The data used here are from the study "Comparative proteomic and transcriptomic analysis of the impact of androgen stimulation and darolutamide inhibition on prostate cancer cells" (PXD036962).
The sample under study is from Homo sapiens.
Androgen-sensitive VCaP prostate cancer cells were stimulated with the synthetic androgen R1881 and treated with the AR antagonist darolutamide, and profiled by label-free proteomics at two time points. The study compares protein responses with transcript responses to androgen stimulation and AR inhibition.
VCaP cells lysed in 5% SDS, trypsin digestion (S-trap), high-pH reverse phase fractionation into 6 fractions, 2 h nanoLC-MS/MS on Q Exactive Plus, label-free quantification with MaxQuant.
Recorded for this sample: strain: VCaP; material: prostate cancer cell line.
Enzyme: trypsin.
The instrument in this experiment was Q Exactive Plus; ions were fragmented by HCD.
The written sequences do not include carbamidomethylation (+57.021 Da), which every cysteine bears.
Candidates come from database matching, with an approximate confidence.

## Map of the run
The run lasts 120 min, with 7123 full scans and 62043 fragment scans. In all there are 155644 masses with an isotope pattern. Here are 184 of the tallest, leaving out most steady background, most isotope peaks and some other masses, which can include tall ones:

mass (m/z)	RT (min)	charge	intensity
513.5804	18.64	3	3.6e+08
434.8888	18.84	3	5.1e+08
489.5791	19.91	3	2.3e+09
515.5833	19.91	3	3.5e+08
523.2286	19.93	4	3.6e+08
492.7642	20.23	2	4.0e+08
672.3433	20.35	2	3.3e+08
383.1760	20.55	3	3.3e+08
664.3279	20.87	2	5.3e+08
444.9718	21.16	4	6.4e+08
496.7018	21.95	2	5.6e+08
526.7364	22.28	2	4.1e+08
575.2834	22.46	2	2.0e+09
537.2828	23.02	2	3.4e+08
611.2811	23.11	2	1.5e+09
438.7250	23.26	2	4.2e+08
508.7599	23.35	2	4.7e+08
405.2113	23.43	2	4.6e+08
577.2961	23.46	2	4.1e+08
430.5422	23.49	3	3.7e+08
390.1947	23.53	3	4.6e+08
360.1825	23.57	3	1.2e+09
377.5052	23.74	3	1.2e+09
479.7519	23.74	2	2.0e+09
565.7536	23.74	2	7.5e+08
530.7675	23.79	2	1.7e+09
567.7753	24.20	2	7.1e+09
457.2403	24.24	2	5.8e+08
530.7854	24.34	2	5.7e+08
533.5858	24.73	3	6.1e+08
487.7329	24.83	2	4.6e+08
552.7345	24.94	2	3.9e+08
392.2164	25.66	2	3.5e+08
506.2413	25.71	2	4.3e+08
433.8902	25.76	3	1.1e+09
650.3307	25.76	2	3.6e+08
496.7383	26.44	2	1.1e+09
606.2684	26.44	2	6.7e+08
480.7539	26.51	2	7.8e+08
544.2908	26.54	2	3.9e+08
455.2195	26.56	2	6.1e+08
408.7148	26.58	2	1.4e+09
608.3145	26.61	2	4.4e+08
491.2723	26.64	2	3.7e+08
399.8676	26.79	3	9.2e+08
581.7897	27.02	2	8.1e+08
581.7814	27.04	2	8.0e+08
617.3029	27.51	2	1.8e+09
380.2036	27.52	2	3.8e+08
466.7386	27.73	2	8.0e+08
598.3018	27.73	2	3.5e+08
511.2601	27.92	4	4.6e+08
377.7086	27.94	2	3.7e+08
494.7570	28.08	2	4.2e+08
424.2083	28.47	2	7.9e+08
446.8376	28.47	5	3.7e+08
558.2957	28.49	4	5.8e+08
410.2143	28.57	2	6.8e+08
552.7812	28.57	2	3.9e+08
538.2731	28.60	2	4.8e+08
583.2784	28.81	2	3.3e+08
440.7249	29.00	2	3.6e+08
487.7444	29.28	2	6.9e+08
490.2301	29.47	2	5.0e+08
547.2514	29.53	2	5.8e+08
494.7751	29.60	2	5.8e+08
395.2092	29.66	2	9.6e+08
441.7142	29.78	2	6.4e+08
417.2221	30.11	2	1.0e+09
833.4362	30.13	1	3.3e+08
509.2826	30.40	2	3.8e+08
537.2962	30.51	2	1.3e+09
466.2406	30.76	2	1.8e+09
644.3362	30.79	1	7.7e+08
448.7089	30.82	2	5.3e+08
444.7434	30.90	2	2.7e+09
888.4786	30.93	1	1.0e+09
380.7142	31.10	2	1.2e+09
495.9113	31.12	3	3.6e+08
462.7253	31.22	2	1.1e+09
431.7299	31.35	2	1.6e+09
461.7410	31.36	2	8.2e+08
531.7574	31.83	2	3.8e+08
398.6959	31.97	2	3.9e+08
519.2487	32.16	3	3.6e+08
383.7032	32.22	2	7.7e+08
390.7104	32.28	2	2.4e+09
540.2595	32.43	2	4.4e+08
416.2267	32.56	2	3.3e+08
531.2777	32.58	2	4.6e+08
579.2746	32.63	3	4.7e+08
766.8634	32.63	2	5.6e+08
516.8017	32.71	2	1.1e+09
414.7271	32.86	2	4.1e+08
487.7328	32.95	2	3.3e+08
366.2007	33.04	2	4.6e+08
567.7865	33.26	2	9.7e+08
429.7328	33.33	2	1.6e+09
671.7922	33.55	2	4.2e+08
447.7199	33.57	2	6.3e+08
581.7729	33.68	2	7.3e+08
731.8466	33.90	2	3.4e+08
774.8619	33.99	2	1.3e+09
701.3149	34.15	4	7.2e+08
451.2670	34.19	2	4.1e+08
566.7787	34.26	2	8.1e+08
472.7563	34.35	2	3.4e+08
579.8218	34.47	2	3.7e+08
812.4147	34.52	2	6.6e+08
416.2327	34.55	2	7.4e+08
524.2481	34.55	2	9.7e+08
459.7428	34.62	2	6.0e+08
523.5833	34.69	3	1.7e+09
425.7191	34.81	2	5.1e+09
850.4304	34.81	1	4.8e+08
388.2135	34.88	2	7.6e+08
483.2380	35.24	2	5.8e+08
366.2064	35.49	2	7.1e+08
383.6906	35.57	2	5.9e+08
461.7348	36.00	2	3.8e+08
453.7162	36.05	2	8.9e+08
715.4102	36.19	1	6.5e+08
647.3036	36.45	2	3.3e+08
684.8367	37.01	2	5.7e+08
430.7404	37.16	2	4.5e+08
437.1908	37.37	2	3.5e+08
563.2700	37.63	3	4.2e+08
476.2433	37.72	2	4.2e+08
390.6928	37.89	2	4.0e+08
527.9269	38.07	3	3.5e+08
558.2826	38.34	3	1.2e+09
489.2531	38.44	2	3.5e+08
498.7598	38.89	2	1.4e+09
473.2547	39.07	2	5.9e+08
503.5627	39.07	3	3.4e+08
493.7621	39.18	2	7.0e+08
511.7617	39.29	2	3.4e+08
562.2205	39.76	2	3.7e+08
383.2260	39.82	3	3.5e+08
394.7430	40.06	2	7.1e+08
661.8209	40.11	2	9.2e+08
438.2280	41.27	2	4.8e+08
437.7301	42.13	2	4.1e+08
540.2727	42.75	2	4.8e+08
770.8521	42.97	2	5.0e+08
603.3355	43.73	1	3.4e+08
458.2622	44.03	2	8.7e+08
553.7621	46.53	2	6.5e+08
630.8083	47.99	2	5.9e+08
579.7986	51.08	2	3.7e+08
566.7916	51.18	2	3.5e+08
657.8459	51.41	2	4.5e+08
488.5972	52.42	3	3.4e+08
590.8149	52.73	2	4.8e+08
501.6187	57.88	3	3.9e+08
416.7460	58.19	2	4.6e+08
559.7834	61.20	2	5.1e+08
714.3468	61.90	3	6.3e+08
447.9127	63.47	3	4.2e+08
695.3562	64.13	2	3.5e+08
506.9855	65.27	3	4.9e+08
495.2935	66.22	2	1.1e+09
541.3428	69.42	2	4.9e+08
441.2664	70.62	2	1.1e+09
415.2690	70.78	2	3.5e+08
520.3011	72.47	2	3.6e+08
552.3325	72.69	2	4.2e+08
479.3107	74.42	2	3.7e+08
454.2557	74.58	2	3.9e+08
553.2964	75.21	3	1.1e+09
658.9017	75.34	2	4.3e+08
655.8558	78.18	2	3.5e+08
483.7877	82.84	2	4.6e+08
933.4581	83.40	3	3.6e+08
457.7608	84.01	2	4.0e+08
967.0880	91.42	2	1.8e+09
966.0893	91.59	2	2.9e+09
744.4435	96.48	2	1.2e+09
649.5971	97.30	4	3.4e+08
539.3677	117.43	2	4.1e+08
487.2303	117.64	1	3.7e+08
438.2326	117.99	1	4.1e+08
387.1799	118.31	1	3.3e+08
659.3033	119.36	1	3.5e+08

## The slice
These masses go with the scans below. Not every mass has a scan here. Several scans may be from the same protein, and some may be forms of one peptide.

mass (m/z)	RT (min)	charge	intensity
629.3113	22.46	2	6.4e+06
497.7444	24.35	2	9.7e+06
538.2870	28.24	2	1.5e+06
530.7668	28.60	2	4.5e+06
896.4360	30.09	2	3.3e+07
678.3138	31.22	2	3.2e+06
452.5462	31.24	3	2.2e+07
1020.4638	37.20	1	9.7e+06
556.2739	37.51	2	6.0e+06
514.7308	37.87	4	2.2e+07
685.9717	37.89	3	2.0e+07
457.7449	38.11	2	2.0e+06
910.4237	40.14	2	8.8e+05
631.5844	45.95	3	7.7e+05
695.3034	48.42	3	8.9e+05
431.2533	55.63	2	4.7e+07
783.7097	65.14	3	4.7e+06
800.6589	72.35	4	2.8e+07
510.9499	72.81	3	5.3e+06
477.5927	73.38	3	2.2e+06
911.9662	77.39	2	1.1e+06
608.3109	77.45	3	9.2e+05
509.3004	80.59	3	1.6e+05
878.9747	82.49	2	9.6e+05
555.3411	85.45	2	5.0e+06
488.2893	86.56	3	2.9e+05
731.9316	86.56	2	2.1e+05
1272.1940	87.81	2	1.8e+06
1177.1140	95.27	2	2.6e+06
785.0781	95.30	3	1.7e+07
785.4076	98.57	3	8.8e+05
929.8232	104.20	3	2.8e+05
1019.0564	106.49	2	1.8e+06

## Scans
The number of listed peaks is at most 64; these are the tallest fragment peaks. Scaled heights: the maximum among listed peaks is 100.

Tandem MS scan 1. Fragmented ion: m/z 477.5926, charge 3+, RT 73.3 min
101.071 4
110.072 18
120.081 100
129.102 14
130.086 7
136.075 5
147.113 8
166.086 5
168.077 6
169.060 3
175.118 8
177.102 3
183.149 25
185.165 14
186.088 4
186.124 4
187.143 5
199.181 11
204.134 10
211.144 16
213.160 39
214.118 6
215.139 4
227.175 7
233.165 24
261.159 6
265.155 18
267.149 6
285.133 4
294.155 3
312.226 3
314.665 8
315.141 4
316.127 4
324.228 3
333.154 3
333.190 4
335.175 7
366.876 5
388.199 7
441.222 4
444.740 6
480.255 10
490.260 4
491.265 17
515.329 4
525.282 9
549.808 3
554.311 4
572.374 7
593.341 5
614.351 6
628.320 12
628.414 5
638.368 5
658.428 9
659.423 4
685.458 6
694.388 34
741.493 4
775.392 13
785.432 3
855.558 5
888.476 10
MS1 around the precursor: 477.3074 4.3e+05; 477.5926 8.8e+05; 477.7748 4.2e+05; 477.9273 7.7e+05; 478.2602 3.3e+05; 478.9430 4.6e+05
Peak labels: Imm-F at 120.081; internal PI-CO at 183.149; internal IF-CO at 233.165; Imm-H at 110.072; y_5 at 491.265; internal PI at 211.144; y_1-H2O at 129.102; y_7 at 775.392; y_6 at 628.320; internal II-CO at 199.181; y_8 at 888.476; y_2 at 204.134; b_5-H2O at 525.282; y_1 at 147.113; y_6 2+ at 314.665; internal II at 227.175; y_3 at 335.175; y_1-NH3 at 130.086; y_7 2+ at 388.199; y_8 2+ at 444.740; b_2-H2O at 168.077; internal IF at 261.159; b_6-H2O at 638.368; y_10 3+ at 366.876; b_9-H2O 2+ at 490.260; b_2 at 186.088; b_3-H2O at 315.141; b_3-NH3 at 316.127; internal FH at 285.133; internal FHGV at 441.222; y_2-H2O at 186.124; a_1 at 101.071; b_7-H2O at 785.432; y_10 2+ at 549.808; internal HGV at 294.155; b_2-NH3 at 169.060; b_3 at 333.154; internal PII at 324.228
Best candidate: QGFPIIFHGVMGK
Est. probability: 99%

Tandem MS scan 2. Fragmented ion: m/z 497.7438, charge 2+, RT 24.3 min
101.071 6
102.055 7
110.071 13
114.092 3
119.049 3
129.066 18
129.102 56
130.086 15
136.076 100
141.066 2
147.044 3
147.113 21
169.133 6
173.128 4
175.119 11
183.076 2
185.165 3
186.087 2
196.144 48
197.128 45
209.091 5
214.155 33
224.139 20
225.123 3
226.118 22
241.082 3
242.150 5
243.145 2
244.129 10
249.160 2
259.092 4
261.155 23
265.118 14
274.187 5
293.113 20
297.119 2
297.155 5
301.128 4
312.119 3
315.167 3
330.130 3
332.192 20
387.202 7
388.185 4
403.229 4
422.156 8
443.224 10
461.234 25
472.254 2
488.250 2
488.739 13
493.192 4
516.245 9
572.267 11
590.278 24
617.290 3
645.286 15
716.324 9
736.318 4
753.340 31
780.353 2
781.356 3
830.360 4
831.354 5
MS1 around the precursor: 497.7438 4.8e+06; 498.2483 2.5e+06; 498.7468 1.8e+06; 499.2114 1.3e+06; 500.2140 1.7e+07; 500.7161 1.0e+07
Peak labels: Imm-Y at 136.076; y_1-H2O at 129.102; a_2 at 214.155; y_6 at 753.340; y_4 at 461.234; y_5 at 590.278; y_2 at 261.155; y_1 at 147.113; internal YE at 293.113; b_2-H2O at 224.139; y_3 at 332.192; b_5-H2O at 645.286; y_1-NH3 at 130.086; internal YE-CO at 265.118; precursor-H2O 2+ at 488.739; y_5-H2O at 572.267; y_4-H2O at 443.224; y_2-NH3 at 244.129; b_4-H2O at 516.245; b_6-H2O at 716.324; internal YEE at 422.156; b_3-H2O at 387.202; Imm-E at 102.055; a_1 at 101.071; b_7-NH3 at 831.354; b_2 at 242.150; internal EE at 259.092; internal YEEA at 493.192; y_6-NH3 at 736.318; b_7-H2O at 830.360; b_3-NH3 at 388.185; internal EEA at 330.130; internal EE-H2O at 241.082; internal EEA-H2O at 312.119; b_2-NH3 at 225.123; y_3-NH3 at 315.167; y_2-H2O at 243.145; internal AN at 186.087
Best candidate: QIYEEANK
Est. probability: 99%

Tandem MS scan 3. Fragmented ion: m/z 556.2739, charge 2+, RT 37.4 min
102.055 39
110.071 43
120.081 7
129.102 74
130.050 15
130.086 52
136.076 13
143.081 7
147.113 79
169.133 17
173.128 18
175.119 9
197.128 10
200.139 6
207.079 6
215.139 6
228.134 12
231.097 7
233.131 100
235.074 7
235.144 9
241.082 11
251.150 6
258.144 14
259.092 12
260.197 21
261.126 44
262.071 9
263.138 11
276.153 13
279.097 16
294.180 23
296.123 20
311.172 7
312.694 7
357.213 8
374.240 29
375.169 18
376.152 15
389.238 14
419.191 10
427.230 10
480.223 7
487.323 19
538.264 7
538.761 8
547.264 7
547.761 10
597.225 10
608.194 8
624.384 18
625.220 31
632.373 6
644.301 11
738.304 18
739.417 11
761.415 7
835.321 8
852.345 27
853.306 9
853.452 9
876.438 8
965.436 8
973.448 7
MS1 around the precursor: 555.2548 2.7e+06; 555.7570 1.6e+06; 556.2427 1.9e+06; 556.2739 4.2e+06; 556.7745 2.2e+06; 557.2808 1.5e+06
Peak labels: y_1 at 147.113; y_1-H2O at 129.102; y_1-NH3 at 130.086; Imm-H at 110.071; a_1 at 102.055; b_5 at 625.220; y_3 at 374.240; b_7 at 852.345; y_2 at 260.197; y_4 at 487.323; y_5 at 624.384; b_6 at 738.304; b_1 at 130.050; b_2 at 259.092; internal IN at 228.134; b_2-H2O at 241.082; precursor-NH3 2+ at 547.761; a_5 at 597.225; y_7 2+ at 427.230; y_7 at 853.452; b_7-NH3 at 835.321; b_5-NH3 at 608.194; y_3-NH3 at 357.213; b_8 at 965.436; internal NDHI at 480.223; precursor-H2O 2+ at 547.264; a_2 at 231.097; y_5 2+ at 312.694; internal IN-CO at 200.139; internal HI at 251.150
Best candidate: [+27.9949]-TENDHINLK
Est. probability: 85%
Other candidates: something else (prob. 15%)

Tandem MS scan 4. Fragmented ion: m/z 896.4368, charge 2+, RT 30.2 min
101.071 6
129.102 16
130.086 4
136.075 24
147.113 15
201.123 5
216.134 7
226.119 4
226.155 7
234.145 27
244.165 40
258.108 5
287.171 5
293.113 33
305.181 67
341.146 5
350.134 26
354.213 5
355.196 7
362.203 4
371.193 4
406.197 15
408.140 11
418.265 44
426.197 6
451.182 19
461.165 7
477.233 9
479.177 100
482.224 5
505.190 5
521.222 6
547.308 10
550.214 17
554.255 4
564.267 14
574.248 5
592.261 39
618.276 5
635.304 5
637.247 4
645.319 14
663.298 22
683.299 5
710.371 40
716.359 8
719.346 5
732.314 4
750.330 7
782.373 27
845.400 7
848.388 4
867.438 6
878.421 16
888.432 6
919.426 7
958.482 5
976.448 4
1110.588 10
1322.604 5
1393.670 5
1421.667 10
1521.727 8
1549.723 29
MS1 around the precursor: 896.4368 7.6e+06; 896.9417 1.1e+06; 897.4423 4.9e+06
Peak labels: y_14 2+ at 782.373; y_2 at 234.145; y_1-H2O at 129.102; y_1 at 147.113; y_6 at 645.319; y_4 at 477.233; y_7 at 716.359; y_8 at 845.400; y_2-H2O at 216.134; Imm-Q at 101.071; a_2 at 201.123; y_9 at 958.482; y_1-NH3 at 130.086; y_3 at 362.203
Best candidate: EVPQDQHLEAPADQSK
Est. probability: 90%

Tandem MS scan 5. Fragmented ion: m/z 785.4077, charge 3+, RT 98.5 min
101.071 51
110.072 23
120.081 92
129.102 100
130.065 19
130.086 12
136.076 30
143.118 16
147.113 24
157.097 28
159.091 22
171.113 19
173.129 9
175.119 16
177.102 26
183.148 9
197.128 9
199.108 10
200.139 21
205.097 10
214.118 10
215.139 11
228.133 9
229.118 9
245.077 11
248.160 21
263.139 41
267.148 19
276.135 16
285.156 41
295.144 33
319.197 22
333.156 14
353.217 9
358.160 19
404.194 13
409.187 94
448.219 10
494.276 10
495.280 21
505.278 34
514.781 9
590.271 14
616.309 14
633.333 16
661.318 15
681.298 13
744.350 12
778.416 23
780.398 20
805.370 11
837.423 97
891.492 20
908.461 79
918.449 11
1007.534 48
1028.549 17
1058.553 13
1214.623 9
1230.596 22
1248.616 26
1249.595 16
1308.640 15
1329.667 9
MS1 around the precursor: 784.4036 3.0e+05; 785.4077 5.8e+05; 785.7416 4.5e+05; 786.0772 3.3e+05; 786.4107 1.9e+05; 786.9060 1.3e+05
Peak labels: a_2 at 129.102; y_7 at 837.423; Imm-F at 120.081; y_8 at 908.461; Imm-Q at 101.071; y_9 at 1007.534; b_3 at 285.156; y_4 at 505.278; Imm-Y at 136.076; b_2 at 157.097; b_11 at 1248.616; internal GF-CO at 177.102; y_1 at 147.113; y_3 at 319.197; b_11-H2O at 1230.596; Imm-W at 159.091; internal VQ-CO at 200.139; y_2 at 248.160; y_6 at 780.398; internal VA at 171.113; internal LN[+0.9840]E at 358.160; b_3-H2O at 267.148; b_9-H2O at 1028.549; internal VA-CO at 143.118; y_5 at 633.333; internal FQ at 276.135; y_12 at 1308.640; y_5-NH3 at 616.309; internal GFQ at 333.156; internal AGFQ at 404.194; y_1-NH3 at 130.086; internal N[+0.9840]E at 245.077; b_8 at 918.449; b_7 at 805.370; b_4 at 448.219; internal GF at 205.097; internal VQ at 228.133; internal LN[+0.9840] at 229.118; b_9-H2O 2+ at 514.781; b_12-H2O at 1329.667
Best candidate: GVQYLN[+0.9840]EIKDSVVAGFQWATK
Est. probability: 95%

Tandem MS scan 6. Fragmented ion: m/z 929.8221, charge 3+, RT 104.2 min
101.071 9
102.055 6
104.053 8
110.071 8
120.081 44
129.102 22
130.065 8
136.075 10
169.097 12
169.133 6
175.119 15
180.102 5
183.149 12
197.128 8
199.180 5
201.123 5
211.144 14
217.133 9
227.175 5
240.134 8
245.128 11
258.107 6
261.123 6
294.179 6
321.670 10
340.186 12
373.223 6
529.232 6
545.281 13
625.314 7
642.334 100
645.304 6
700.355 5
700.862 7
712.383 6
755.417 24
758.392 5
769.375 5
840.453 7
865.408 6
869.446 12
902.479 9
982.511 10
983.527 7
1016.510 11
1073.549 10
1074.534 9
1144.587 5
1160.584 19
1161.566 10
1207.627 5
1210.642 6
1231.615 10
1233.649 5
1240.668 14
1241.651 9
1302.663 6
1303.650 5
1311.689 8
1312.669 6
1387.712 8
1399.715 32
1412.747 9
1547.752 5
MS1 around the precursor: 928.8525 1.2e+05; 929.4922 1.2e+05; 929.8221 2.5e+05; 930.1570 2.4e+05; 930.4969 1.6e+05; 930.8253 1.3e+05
Peak labels: y_5 at 642.334; Imm-F at 120.081; y_13 at 1399.715; y_6 at 755.417; y_10 at 1160.584; y_1 at 175.119; b_11 at 1240.668; internal PL at 211.144; y_4 at 545.281; internal PA at 169.097; internal PL-CO at 183.149; internal PLE at 340.186; b_19 2+ at 1016.510; b_2 at 245.128; y_9 at 1073.549; y_5 2+ at 321.670; y_11 at 1231.615; a_2 at 217.133; y_7 at 902.479; Imm-Q at 101.071; internal PAA at 240.134; Imm-M at 104.053; y_13 2+ isotope at 700.862; b_7 at 840.453; y_5-NH3 at 625.314; internal EQ at 258.107; y_12 at 1302.663; b_3 at 373.223; Imm-E at 102.055; y_22 2+ at 1207.627; y_13 2+ at 700.355
Best candidate: PFKPLEQLMGVFPAASGNFLPPSWR picked at isotope +1
Est. probability: 90%

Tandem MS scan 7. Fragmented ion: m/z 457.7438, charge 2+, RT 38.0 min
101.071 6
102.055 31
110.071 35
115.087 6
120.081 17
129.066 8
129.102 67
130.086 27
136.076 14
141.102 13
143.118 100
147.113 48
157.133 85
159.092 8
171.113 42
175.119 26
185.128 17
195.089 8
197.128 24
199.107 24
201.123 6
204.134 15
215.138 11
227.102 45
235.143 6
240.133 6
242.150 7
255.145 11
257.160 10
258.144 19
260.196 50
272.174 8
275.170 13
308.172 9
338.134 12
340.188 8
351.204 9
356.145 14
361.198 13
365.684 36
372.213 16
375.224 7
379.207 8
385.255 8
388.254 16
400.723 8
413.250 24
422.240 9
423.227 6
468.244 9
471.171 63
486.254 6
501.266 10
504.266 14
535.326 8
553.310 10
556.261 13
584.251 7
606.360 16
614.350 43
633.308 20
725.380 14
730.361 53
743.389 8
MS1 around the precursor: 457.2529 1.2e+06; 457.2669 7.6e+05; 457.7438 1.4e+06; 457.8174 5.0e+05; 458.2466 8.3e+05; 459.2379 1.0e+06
Peak labels: a_2 at 157.133; y_1-H2O at 129.102; internal PEED at 471.171; y_6 at 730.361; y_2 at 260.196; y_1 at 147.113; y_6 2+ at 365.684; Imm-E at 102.055; y_1-NH3 at 130.086; y_5 at 633.308; b_2 at 185.128; y_4 at 504.266; internal PEE at 356.145; internal PEE-H2O at 338.134; internal IPE at 340.188; internal PEEDL at 584.251; y_3 at 375.224; y_4-H2O at 486.254
Best candidate: AIPEEDLK
Est. probability: 99%

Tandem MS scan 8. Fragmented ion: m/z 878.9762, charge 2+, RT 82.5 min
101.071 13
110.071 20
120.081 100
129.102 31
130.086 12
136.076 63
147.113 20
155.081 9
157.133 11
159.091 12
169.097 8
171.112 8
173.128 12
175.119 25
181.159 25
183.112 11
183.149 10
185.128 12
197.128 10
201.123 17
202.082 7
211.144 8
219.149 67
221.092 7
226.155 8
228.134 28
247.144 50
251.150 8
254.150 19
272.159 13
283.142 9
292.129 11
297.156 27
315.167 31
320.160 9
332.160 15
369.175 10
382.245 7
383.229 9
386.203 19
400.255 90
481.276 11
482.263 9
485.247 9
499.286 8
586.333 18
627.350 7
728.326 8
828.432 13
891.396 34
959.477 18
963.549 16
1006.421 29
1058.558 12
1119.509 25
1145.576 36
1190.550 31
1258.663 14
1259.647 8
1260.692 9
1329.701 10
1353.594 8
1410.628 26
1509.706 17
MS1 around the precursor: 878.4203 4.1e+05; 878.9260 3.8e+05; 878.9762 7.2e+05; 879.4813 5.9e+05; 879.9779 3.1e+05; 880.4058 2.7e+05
Peak labels: y_4 at 400.255; y_10 at 1145.576; b_3 at 315.167; y_1-H2O at 129.102; b_2 at 228.134; b_3-H2O at 297.156; y_1 at 147.113; internal NSLA at 386.203; internal PGV at 254.150; y_5 at 586.333; y_8 at 959.477; y_11 at 1258.663; internal SLA at 272.159; y_7 at 828.432; Imm-Q at 101.071; y_1-NH3 at 130.086; Imm-W at 159.091; b_5-H2O at 481.276; y_12 at 1329.701; b_5-NH3 at 482.263; y_4-NH3 at 383.229; b_5 at 499.286; y_4-H2O at 382.245
Best candidate: LNSLAISVMNQWPGVK
Est. probability: 99%

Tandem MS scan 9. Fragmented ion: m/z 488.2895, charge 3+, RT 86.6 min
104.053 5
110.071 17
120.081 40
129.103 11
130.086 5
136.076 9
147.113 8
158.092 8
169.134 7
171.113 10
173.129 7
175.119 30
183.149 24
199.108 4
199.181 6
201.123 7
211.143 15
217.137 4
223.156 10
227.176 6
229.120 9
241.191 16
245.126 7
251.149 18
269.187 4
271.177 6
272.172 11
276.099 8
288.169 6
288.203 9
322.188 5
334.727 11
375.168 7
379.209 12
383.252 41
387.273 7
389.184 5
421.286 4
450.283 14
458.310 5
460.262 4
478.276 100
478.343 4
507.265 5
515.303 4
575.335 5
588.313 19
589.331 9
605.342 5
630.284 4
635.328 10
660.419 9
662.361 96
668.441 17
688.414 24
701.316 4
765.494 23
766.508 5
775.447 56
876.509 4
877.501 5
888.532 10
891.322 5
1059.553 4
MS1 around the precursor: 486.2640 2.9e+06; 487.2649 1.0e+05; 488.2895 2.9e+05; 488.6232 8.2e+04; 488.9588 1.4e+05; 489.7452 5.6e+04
Peak labels: b_5 at 478.276; y_5 at 662.361; y_6 at 775.447; y_1 at 175.119; internal PL-CO at 183.149; b_7 at 688.414; y_4-NH3 at 588.313; b_2 at 251.149; Imm-H at 110.071; internal PL at 211.143; a_5 at 450.283; b_4 at 379.209; internal IG at 171.113; a_2 at 223.156; y_7 at 888.532; a_7 at 660.419; y_2 at 288.203; internal GW[+31.9898] at 276.099; y_1-NH3 at 158.092; y_3 at 387.273; internal GW[+31.9898]V at 375.168; b_6 2+ at 288.169; internal LI at 227.176; internal LI-CO at 199.181; y_2-NH3 at 271.177; b_6 at 575.335; y_4 at 605.342; internal IGW[+31.9898] at 389.184; b_3 at 322.188; b_5-H2O at 460.262
Best candidate: HLAGVPLIGW[+31.9898]VLR
Est. probability: 90%

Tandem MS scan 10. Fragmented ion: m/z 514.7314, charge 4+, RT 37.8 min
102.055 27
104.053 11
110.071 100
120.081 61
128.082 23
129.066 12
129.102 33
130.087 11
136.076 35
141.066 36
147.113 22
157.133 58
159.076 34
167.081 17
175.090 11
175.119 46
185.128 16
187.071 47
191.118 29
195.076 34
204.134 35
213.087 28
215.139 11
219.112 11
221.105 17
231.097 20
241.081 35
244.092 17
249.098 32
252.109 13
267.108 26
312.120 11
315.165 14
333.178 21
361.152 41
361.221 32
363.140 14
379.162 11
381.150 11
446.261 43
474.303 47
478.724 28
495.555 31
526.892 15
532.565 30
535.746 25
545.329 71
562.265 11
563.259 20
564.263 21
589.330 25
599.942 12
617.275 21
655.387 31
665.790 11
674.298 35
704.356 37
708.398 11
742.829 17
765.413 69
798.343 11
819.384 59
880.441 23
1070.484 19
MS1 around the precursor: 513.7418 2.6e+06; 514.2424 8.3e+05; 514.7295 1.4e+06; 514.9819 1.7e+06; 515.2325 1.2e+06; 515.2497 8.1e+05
Peak labels: Imm-H at 110.071; y_7 at 819.384; y_4 at 474.303; y_1 at 175.119; y_6 at 704.356; b_2-H2O at 241.081; Imm-Y at 136.076; y_12 2+ at 674.298; y_3 at 361.221; y_13 3+ at 495.555; y_8 2+ at 478.724; a_1 at 102.055; y_5 at 589.330; y_10 2+ at 535.746; y_11 2+ at 617.275; a_2 at 231.097; y_10 at 1070.484; y_13 2+ at 742.829; internal EHN-H2O at 363.140; internal GGH at 252.109; y_16 3+ at 599.942; y_14-H2O 2+ at 798.343; y_12-NH3 2+ at 665.790; internal EHN at 381.150; b_3-H2O at 312.120
Best candidate: EEAIEHNYGGHDDDLSVR
Est. probability: 99%

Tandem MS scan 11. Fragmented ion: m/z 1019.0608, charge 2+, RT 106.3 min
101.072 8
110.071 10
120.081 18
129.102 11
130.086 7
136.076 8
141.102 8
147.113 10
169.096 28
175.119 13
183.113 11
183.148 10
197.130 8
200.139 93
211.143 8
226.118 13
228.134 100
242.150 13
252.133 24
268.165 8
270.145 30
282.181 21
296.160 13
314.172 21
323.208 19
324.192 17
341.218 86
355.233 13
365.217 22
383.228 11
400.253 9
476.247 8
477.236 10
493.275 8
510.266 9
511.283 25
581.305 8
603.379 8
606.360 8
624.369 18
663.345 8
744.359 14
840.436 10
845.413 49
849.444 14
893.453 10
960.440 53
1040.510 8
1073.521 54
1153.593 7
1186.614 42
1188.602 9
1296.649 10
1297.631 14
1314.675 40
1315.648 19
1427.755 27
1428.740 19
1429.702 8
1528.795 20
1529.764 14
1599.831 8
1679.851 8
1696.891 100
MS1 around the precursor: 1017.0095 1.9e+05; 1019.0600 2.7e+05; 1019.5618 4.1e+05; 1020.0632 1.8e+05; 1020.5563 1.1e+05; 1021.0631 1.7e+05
Peak labels: y_15 at 1696.891; b_2 at 228.134; a_2 at 200.139; b_3 at 341.218; y_9 at 1073.521; y_8 at 960.440; y_7 at 845.413; y_10 at 1186.614; y_11 at 1314.675; internal PAT at 270.145; internal PA at 169.096; y_12 at 1427.755; internal PATLQ at 511.283; internal PAT-H2O at 252.133; internal LPA at 282.181; y_13 at 1528.795; b_3-H2O at 323.208; Imm-F at 120.081; internal PATLQL at 624.369; b_3-NH3 at 324.192; y_6 at 744.359; y_11-NH3 at 1297.631; y_1 at 175.119; internal LQL at 355.233; internal LQ at 242.150; internal LPAT at 383.228; y_11-H2O at 1296.649; internal LP-CO at 183.148; y_15-NH3 2+ at 840.436; y_4 at 510.266; internal PA-CO at 141.102; y_14 at 1599.831; Imm-Y at 136.076; internal LP at 211.143; y_5 at 581.305; y_15-NH3 at 1679.851; Imm-Q at 101.072
Best candidate: NLLPATLQLIDTYASFTR
Est. probability: 99%

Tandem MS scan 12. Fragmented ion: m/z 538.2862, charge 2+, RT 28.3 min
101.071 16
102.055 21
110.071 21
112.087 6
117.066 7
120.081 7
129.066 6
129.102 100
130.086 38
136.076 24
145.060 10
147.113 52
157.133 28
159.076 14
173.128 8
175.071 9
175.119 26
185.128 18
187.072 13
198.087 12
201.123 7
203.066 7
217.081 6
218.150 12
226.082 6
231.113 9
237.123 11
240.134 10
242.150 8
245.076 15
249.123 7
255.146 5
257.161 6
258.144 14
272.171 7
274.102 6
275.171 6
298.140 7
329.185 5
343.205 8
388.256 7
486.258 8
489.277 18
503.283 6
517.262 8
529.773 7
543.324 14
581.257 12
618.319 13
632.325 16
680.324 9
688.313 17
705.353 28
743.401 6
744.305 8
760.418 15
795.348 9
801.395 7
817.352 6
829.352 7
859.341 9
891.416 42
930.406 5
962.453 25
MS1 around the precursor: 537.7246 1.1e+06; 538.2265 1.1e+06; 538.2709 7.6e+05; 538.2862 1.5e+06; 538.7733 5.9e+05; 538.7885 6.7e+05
Peak labels: y_1-H2O at 129.102; y_1 at 147.113; y_1-NH3 at 130.086; Imm-E at 102.055; b_6 at 688.313; y_5 at 632.325; Imm-Q at 101.071; y_6 at 760.418; y_2-NH3 at 258.144; a_2 at 175.071; y_4-NH3 at 486.258; b_2 at 203.066; y_3 at 388.256; b_7 at 801.395; precursor-NH3 2+ at 529.773; b_3-H2O at 298.140; y_2-H2O at 257.161; y_2 at 275.171; y_4 at 503.283; y_6-NH3 at 743.401
Best candidate: DSLKEDIQK
Est. probability: 99%

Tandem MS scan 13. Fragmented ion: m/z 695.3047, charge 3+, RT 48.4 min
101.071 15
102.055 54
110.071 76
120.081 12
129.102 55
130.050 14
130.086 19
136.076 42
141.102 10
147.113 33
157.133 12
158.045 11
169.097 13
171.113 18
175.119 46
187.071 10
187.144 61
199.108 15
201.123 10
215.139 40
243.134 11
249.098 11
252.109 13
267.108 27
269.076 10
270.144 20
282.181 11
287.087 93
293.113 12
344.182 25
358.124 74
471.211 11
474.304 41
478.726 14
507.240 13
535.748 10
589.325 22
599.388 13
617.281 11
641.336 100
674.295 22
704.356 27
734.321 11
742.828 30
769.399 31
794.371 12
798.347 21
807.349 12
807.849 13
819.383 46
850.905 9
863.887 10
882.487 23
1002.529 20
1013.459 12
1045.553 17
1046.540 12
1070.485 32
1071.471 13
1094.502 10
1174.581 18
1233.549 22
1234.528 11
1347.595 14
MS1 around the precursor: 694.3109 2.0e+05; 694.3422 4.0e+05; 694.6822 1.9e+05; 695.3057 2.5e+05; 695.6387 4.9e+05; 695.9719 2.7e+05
Compared with scan 10, this peptide measures about 28.00 Da heavier. Shared peaks include scan 10's y_6, y_7, y_8 2+, y_10, y_10 2+, y_11 2+, y_12 2+ and y_13 2+.
Peak labels: b_2 at 287.087; Imm-H at 110.071; b_3 at 358.124; Imm-E at 102.055; y_1 at 175.119; y_7 at 819.383; Imm-Y at 136.076; y_4 at 474.304; internal IE-CO at 215.139; y_10 at 1070.485; y_13 2+ at 742.828; y_6 at 704.356; internal EH at 267.108; y_11 at 1233.549; y_5 at 589.325; y_12 2+ at 674.295; y_14-H2O 2+ at 798.347; y_12 at 1347.595; a_1 at 130.050; y_8 2+ at 478.726; internal HN at 252.109; y_14 2+ isotope at 807.849; y_9 2+ at 507.240; y_9 at 1013.459; y_14 2+ at 807.349; y_13-NH3 2+ at 734.321; y_11 2+ at 617.281; internal IE at 243.134; internal EH-H2O at 249.098; b_4 at 471.211; b_1 at 158.045; internal LS at 201.123; b_2-H2O at 269.076; y_15 2+ at 863.887; y_10 2+ at 535.748
Best candidate: [+27.9949]-EEAIEHNYGGHDDDLSVR
Est. probability: 90%

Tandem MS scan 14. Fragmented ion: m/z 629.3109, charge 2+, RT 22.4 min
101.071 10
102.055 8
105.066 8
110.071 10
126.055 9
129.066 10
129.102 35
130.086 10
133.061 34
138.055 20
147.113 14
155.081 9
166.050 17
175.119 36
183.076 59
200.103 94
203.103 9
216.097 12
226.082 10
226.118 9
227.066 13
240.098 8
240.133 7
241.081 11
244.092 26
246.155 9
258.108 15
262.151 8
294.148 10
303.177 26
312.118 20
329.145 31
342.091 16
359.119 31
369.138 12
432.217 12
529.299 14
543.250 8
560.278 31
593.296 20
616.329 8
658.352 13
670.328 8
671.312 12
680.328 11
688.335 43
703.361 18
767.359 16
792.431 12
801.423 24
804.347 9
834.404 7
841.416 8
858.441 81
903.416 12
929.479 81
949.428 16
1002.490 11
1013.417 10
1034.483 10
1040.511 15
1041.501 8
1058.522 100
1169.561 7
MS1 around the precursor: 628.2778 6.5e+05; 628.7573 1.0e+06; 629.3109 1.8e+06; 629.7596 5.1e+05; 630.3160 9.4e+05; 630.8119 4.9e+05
Peak labels: y_9 at 1058.522; b_2 at 200.103; y_8 at 929.479; y_7 at 858.441; b_2-NH3 at 183.076; y_5 at 688.335; y_1 at 175.119; b_3 at 329.145; y_4 at 560.278; y_2 at 303.177; y_6 at 801.423; b_3-NH3 at 312.118; y_9-H2O at 1040.511; internal QE at 258.108; y_5-NH3 at 671.312; y_3 at 432.217; Imm-Q at 101.071; internal AG at 129.066; y_9-NH3 at 1041.501; y_7-NH3 at 841.416; y_5-H2O at 670.328; Imm-E at 102.055; y_4-NH3 at 543.250; internal QE-H2O at 240.098; y_10-NH3 at 1169.561
Best candidate: AQEAGLQQEQR
Est. probability: 99%

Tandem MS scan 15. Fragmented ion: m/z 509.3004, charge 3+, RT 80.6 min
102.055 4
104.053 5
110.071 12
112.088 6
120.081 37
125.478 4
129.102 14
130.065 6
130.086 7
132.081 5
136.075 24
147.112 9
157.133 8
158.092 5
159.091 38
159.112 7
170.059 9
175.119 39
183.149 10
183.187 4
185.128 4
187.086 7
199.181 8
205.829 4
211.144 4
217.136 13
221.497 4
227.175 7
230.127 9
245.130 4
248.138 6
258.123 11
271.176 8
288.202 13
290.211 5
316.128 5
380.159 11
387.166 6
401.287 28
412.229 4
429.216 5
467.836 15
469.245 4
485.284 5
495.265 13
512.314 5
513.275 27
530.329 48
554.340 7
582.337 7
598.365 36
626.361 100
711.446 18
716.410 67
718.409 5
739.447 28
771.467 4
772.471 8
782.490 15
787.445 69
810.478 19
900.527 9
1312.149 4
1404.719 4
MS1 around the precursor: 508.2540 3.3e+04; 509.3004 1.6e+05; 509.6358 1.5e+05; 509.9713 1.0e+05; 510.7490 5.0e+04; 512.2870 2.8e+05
Peak labels: b_6 at 626.361; y_6 at 787.445; y_5 at 716.410; y_4 at 530.329; y_1 at 175.119; Imm-W at 159.091; a_6 at 598.365; y_3 at 401.287; b_7 at 739.447; b_5 at 513.275; b_8 at 810.478; a_7 at 711.446; a_8 at 782.490; y_2 at 288.202; b_5-H2O at 495.265; internal AW at 258.123; y_7 at 900.527; internal AW-CO at 230.127; internal IA-CO at 157.133; internal LI-CO at 199.181; y_2-NH3 at 271.176; internal LI at 227.175; internal AWE at 387.166; Imm-R-NH3 at 112.088; b_5-H2O 2+ at 248.138; internal WE at 316.128; y_1-NH3 at 158.092; a_5 at 485.284; y_4-H2O at 512.314; internal WEL at 429.216; internal IA at 185.128; Imm-E at 102.055; b_4 at 412.229
Best candidate: RPSATLIAWELLR
Est. probability: 99%

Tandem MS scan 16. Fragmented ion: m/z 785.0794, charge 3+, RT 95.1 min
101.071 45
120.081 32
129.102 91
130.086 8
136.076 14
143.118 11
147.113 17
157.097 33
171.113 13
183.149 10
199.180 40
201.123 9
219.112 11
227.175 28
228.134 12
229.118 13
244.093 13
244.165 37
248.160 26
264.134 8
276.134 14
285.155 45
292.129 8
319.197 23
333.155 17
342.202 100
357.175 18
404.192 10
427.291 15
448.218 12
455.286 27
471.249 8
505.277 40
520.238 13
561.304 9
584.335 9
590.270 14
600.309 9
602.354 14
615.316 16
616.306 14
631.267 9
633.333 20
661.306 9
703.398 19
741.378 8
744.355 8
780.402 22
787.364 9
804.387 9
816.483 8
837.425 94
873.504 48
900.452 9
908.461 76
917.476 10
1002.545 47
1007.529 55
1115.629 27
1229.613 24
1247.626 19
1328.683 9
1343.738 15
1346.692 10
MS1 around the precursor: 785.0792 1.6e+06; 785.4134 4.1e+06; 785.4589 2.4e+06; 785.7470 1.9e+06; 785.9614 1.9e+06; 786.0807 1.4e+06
Relative to scan 5, this peptide measures about 0.98 Da lighter. Shared peaks include that scan's y_2, y_3, y_4, y_5, y_6, y_7, y_8 and y_9. Shifted by that mass: that scan's b_7 to 804.387, b_8 to 917.476, b_11 to 1247.626.
Peak labels: y_7 at 837.425; a_2 at 129.102; y_8 at 908.461; y_9 at 1007.529; b_3 at 285.155; Imm-Q at 101.071; y_4 at 505.277; b_2 at 157.097; Imm-F at 120.081; y_2 at 248.160; b_11-H2O at 1229.613; y_3 at 319.197; y_6 at 780.402; y_5 at 633.333; b_11 at 1247.626; internal LNE at 357.175; y_1 at 147.113; internal GFQ at 333.155; y_5-NH3 at 616.306; internal FQ at 276.134; Imm-Y at 136.076; internal VA at 171.113; internal YLNE at 520.238; internal NE at 244.093; internal VQ at 228.134; b_4 at 448.218; internal VA-CO at 143.118; b_12 at 1346.692; b_8 at 917.476; internal AGFQ at 404.192; b_5 at 561.304; b_7 at 804.387; b_8-NH3 at 900.452; b_12-H2O at 1328.683; b_7-NH3 at 787.364; internal QY-CO at 264.134; internal QY at 292.129; y_1-NH3 at 130.086
Best candidate: GVQYLNEIKDSVVAGFQWATK
Est. probability: 99%
Likely co-fragmented peptide: LLDLLEGLTGTSLPK (2+), giving b_2 at 227.175; y_2 at 244.165; b_3 at 342.202; b_4 at 455.286; y_6 at 602.354; y_7 at 703.398; y_8 at 816.483; y_9 at 873.504; y_10 at 1002.545; y_11 at 1115.629; y_13 at 1343.738

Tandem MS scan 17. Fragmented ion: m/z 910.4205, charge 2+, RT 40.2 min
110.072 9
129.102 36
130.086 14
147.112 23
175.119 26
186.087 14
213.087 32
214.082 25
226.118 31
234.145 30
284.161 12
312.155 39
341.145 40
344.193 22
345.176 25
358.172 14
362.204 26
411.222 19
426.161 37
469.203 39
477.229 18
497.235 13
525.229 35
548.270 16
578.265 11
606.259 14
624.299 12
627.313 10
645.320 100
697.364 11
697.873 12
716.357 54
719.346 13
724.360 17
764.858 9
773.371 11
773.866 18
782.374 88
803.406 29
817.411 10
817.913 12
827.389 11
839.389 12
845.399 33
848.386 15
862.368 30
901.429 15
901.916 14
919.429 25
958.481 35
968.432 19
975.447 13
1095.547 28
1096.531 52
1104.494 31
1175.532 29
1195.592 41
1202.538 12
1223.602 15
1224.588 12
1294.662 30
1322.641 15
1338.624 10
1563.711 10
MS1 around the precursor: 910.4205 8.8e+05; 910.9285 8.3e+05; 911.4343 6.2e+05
Relative to scan 4, this peptide measures about 27.97 Da heavier. Shared peaks include that scan's y_2, y_3, y_4, y_6, y_7, y_8, y_9 and y_14 2+.
Peak labels: y_6 at 645.320; y_14 2+ at 782.374; y_7 at 716.357; internal PQD at 341.145; internal PQDQ at 469.203; y_1-H2O at 129.102; y_9 at 958.481; y_8 at 845.399; b_9 at 1104.494; internal PQ at 226.118; y_2 at 234.145; b_7 at 862.368; b_10 at 1175.532; y_10 at 1095.547; y_3 at 362.204; y_3-NH3 at 345.176; y_1 at 147.112; y_3-H2O at 344.193; internal LEAP at 411.222; y_14-NH3 2+ at 773.866; y_4 at 477.229; y_5 at 548.270; y_11 at 1223.602; precursor-H2O 2+ at 901.429; y_1-NH3 at 130.086; precursor-NH3 2+ at 901.916; internal PQDQH at 606.259; b_8 at 975.447; internal PQDQHL at 719.346; y_14-H2O 2+ at 773.371; y_8-H2O at 827.389; y_12 at 1338.624; y_6-H2O at 627.313; Imm-H at 110.072
Best candidate: [+27.9949]-EVPQDQHLEAPADQSK
Est. probability: 85%
Other candidates: something else (prob. 15%)

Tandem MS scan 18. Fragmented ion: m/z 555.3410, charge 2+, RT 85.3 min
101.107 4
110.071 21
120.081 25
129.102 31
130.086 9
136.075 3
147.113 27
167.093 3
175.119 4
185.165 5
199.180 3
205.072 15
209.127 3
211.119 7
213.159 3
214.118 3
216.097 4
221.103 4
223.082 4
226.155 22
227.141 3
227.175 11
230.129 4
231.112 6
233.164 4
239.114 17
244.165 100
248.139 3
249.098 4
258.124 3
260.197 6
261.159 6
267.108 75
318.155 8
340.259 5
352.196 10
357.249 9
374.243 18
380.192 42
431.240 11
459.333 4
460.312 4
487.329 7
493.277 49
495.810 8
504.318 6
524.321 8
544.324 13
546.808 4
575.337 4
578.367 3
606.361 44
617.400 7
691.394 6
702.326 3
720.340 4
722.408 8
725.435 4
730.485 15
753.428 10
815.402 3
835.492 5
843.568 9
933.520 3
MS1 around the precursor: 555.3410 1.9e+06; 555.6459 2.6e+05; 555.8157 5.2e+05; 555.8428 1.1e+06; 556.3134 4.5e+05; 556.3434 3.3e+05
Peak labels: y_2 at 244.165; b_2 at 267.108; b_4 at 493.277; b_5 at 606.361; b_3 at 380.192; y_1-H2O at 129.102; y_1 at 147.113; Imm-F at 120.081; y_2-H2O at 226.155; Imm-H at 110.071; internal LLF at 374.243; a_2 at 239.114; y_6 at 730.485; internal IL at 227.175; a_3 at 352.196; b_6 at 753.428; y_3 at 357.249; y_7 at 843.568; y_1-NH3 at 130.086; internal ILLF at 487.329; y_5 at 617.400; y_4 at 504.318; internal LF at 261.159; internal ILL at 340.259; b_2-H2O at 249.098; internal LF-CO at 233.164; a_6 at 725.435; Imm-K at 101.107; internal IL-CO at 199.180; y_2-NH3 at 227.141; a_5 at 578.367
Best candidate: [+27.9949]-THILLFLPK
Est. probability: 90%

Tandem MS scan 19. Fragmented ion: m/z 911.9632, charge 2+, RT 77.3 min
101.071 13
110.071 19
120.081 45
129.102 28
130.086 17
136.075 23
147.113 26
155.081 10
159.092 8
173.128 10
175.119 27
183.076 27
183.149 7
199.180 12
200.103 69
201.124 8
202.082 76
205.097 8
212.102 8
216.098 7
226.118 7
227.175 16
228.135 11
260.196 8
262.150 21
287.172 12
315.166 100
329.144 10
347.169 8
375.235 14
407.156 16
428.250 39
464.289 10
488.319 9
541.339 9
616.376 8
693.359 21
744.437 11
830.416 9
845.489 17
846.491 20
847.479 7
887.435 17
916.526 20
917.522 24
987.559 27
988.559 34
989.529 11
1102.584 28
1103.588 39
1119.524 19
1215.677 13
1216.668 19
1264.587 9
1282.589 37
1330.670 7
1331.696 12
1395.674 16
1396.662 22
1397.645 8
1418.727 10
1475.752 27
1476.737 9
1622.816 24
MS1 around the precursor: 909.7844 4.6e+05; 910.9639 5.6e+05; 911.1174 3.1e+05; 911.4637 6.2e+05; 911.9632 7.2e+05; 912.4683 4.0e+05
Peak labels: b_3 at 315.166; b_2 at 202.082; Imm-F at 120.081; b_4 at 428.250; y_12 at 1282.589; y_1-H2O at 129.102; y_1 at 147.113; Imm-Y at 136.075; y_7 at 693.359; Imm-H at 110.071; y_11 at 1119.524; y_1-NH3 at 130.086; y_9 at 887.435; y_13 at 1395.674; internal IL at 227.175; internal IL-CO at 199.180; a_3 at 287.172; internal NI at 228.135; y_4 at 464.289; y_12-H2O at 1264.587; b_5 at 541.339; y_8 at 830.416; y_2 at 260.196; internal GF at 205.097
Best candidate: SNILIYMTGHGGN[+0.9840]GFLK
Est. probability: 90%

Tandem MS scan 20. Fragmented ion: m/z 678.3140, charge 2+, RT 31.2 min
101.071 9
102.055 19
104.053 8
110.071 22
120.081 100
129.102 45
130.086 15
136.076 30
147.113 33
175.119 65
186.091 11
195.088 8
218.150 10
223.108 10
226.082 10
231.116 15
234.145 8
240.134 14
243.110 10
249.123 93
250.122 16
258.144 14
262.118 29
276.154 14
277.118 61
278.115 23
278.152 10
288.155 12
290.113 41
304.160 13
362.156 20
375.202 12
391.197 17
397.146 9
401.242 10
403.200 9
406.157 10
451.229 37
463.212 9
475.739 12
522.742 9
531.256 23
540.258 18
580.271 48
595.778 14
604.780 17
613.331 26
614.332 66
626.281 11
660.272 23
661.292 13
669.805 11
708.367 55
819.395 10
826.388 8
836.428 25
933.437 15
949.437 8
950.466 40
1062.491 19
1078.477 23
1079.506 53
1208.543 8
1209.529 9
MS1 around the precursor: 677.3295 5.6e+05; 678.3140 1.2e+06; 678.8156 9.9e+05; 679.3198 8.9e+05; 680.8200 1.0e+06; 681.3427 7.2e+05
Peak labels: Imm-F at 120.081; a_2 at 249.123; y_1 at 175.119; b_2 at 277.118; y_5 at 708.367; y_8 at 1079.506; y_4 at 580.271; y_7 at 950.466; y_3 at 451.229; y_6 at 836.428; y_8-H2O 2+ at 531.256; y_8-NH3 at 1062.491; Imm-E at 102.055; y_8 2+ at 540.258; y_9 2+ at 604.780; y_7-NH3 at 933.437; internal KE at 258.144; y_9-H2O 2+ at 595.778; internal KE-H2O at 240.134; y_2 at 304.160; y_7 2+ at 475.739; precursor-NH3 2+ at 669.805; y_6-NH3 at 819.395; b_3 at 406.157; internal NQ at 243.110; Imm-Q at 101.071; y_9 at 1208.543
Best candidate: FEENQKEFER
Est. probability: 99%

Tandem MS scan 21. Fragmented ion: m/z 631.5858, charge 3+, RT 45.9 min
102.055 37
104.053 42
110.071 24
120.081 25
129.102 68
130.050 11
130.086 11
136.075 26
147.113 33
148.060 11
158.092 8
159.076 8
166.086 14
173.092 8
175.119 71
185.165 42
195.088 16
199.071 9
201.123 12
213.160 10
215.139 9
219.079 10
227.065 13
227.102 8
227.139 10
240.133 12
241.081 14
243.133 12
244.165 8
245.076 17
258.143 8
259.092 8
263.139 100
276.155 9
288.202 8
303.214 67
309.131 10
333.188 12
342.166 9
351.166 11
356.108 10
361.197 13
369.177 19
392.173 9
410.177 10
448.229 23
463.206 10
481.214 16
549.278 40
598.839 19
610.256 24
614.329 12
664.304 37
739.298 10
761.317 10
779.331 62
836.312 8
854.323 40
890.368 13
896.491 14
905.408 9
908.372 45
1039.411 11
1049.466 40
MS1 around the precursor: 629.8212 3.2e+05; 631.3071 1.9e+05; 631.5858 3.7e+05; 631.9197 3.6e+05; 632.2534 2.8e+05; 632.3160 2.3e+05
Peak labels: y_1 at 175.119; y_6 at 779.331; y_7 at 908.372; Imm-M at 104.053; y_4 at 549.278; b_8 at 854.323; y_5 at 664.304; Imm-E at 102.055; b_6 at 610.256; Imm-H at 110.071; y_3 at 448.229; internal ED at 245.076; b_5 at 481.214; b_2 at 195.088; internal EE-H2O at 241.081; internal ED-H2O at 227.065; y_7-H2O at 890.368; y_2 at 361.197; y_8 at 1039.411; b_7 at 739.298; b_5-H2O at 463.206; b_3 at 309.131; b_4 at 410.177; y_6-H2O at 761.317; b_8-H2O at 836.312; internal TA at 173.092; y_1-NH3 at 158.092; internal EE at 259.092
Best candidate: GHNTAEEDMEDDTSWR
Est. probability: 99%

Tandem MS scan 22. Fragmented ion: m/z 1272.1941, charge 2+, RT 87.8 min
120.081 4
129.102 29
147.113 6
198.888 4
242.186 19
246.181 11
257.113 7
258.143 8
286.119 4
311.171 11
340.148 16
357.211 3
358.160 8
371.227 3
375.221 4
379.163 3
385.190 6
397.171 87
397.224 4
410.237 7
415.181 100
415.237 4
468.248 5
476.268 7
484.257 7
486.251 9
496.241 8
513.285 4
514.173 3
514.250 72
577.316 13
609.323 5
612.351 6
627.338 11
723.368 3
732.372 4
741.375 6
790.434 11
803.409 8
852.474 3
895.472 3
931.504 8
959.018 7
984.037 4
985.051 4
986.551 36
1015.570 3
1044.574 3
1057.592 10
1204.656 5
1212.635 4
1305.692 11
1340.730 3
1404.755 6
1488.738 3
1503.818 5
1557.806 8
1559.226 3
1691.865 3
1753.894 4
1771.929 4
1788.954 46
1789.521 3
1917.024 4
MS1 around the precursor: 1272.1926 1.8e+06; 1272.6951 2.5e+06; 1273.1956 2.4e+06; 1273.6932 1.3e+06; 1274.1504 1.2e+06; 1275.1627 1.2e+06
Peak labels: b_4 at 415.181; b_4-H2O at 397.171; b_5 at 514.250; y_17 at 1788.954; y_9 at 986.551; y_1-H2O at 129.102; internal LK at 242.186; b_3-H2O at 340.148; y_5 at 577.316; y_2 at 246.181; b_6 at 627.338; y_12 at 1305.692; y_7 at 790.434; internal PVN at 311.171; y_10 at 1057.592; b_15 at 1557.806; internal TGV at 258.143; b_3 at 358.160; b_5-H2O at 496.241; y_18 2+ at 959.018; b_2 at 257.113; y_4 at 476.268; internal PVNV at 410.237; internal PGMVV at 484.257; y_13 at 1404.755; y_1 at 147.113; internal PGMV at 385.190; b_6-H2O at 609.323; y_14 at 1503.818; y_11 at 1204.656; b_19 2+ at 984.037; y_3 at 375.221; y_18 at 1917.024; Imm-F at 120.081; internal PGM at 286.119; y_17-NH3 at 1771.929; internal TGVL at 371.227; y_3-H2O at 357.211; b_8 at 852.474; y_19 2+ at 1015.570
Best candidate: [+27.9949]-VETGVLKPGMVVTFAPVNVTTEVK
Est. probability: 90%

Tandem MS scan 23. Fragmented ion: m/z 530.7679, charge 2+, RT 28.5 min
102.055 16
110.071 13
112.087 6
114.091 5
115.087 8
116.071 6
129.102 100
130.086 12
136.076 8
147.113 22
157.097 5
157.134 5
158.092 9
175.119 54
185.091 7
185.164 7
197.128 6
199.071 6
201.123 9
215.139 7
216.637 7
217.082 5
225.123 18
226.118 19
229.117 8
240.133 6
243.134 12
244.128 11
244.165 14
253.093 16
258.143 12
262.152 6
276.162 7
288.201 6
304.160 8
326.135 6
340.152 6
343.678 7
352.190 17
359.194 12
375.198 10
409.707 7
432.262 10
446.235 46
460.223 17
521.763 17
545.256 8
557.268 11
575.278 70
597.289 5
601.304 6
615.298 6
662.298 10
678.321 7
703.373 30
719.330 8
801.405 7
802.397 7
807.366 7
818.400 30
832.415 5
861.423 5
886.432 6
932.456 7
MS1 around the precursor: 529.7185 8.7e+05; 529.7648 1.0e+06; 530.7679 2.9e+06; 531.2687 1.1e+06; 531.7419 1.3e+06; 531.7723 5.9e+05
Peak labels: y_5 at 575.278; y_1 at 175.119; y_4 at 446.235; y_7 at 818.400; y_6 at 703.373; b_2-H2O at 225.123; y_6 2+ at 352.190; y_8 2+ at 460.223; precursor-H2O 2+ at 521.763; Imm-E at 102.055; b_2 at 243.134; internal KE at 258.143; internal DK at 244.128; y_5-H2O at 557.268; y_3 at 375.198; y_1-NH3 at 158.092; y_2 at 304.160; y_7 2+ at 409.707; a_2 at 215.139; internal TD-H2O at 199.071; b_5 at 615.298; internal KE-H2O at 240.133; b_3-H2O at 340.152; Imm-R-NH3 at 112.087; internal TD at 217.082; a_1 at 114.091; b_5-H2O at 597.289
Best candidate: [+27.9949]-ITDKEAAER
Est. probability: 90%

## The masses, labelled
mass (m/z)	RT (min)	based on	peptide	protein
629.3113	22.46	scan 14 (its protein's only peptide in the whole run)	AQEAGLQQEQR	ZGPAT (rests on one peptide)
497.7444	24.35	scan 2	QIYEEANK	CRNKL1
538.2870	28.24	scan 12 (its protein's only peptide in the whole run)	DSLKEDIQK	ALG13 (rests on one peptide)
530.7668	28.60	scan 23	[+27.9949]-ITDKEAAER	RPRD1B
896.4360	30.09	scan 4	EVPQDQHLEAPADQSK	MRPS23
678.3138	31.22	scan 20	FEENQKEFER	CRNKL1
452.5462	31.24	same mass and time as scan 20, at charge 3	FEENQKEFER	CRNKL1
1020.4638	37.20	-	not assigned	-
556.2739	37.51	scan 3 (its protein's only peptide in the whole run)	[+27.9949]-TENDHINLK	SUMO3 (rests on one peptide)
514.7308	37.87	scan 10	EEAIEHNYGGHDDDLSVR	USP7
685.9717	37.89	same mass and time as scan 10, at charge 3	EEAIEHNYGGHDDDLSVR	USP7
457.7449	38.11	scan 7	AIPEEDLK	PHACTR4
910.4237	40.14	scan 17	[+27.9949]-EVPQDQHLEAPADQSK	MRPS23
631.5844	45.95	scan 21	GHNTAEEDMEDDTSWR	USP7
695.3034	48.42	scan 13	[+27.9949]-EEAIEHNYGGHDDDLSVR	USP7
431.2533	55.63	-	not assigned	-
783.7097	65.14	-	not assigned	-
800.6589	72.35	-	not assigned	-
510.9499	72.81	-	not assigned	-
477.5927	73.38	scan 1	QGFPIIFHGVMGK	MOV10
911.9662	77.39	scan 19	SNILIYMTGHGGN[+0.9840]GFLK	PIGK
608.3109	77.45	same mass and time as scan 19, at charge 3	SNILIYMTGHGGN[+0.9840]GFLK	PIGK
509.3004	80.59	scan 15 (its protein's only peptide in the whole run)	RPSATLIAWELLR	SLC25A18 (rests on one peptide)
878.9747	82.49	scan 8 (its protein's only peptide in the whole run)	LNSLAISVMNQWPGVK	IHH (rests on one peptide)
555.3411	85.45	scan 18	[+27.9949]-THILLFLPK	P4HB
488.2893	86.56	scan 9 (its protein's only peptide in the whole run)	HLAGVPLIGW[+31.9898]VLR	CMAS (rests on one peptide)
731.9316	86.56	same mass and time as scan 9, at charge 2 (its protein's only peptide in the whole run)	HLAGVPLIGW[+31.9898]VLR	CMAS (rests on one peptide)
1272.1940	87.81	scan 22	[+27.9949]-VETGVLKPGMVVTFAPVNVTTEVK	EEF1A1 (or a close relative)
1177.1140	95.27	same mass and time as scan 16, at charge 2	GVQYLNEIKDSVVAGFQWATK	EEF2
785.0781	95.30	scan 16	GVQYLNEIKDSVVAGFQWATK	EEF2
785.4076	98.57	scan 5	GVQYLN[+0.9840]EIKDSVVAGFQWATK	EEF2
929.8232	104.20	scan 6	PFKPLEQLMGVFPAASGNFLPPSWR picked at isotope +1	-
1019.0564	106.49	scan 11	NLLPATLQLIDTYASFTR	UBR4

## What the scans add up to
- Scans 2 and 20: 2 peptides of Crooked neck-like protein 1 (CRNKL1, Q9BZJ0). These scans cover residues 422-431 and 733-740 of its 848 residues.
- Scans 10, 13 and 21: 2 peptides of Ubiquitin carboxyl-terminal hydrolase 7 (USP7, Q93009). These scans cover residues 51-66 and 491-508 of its 1102 residues.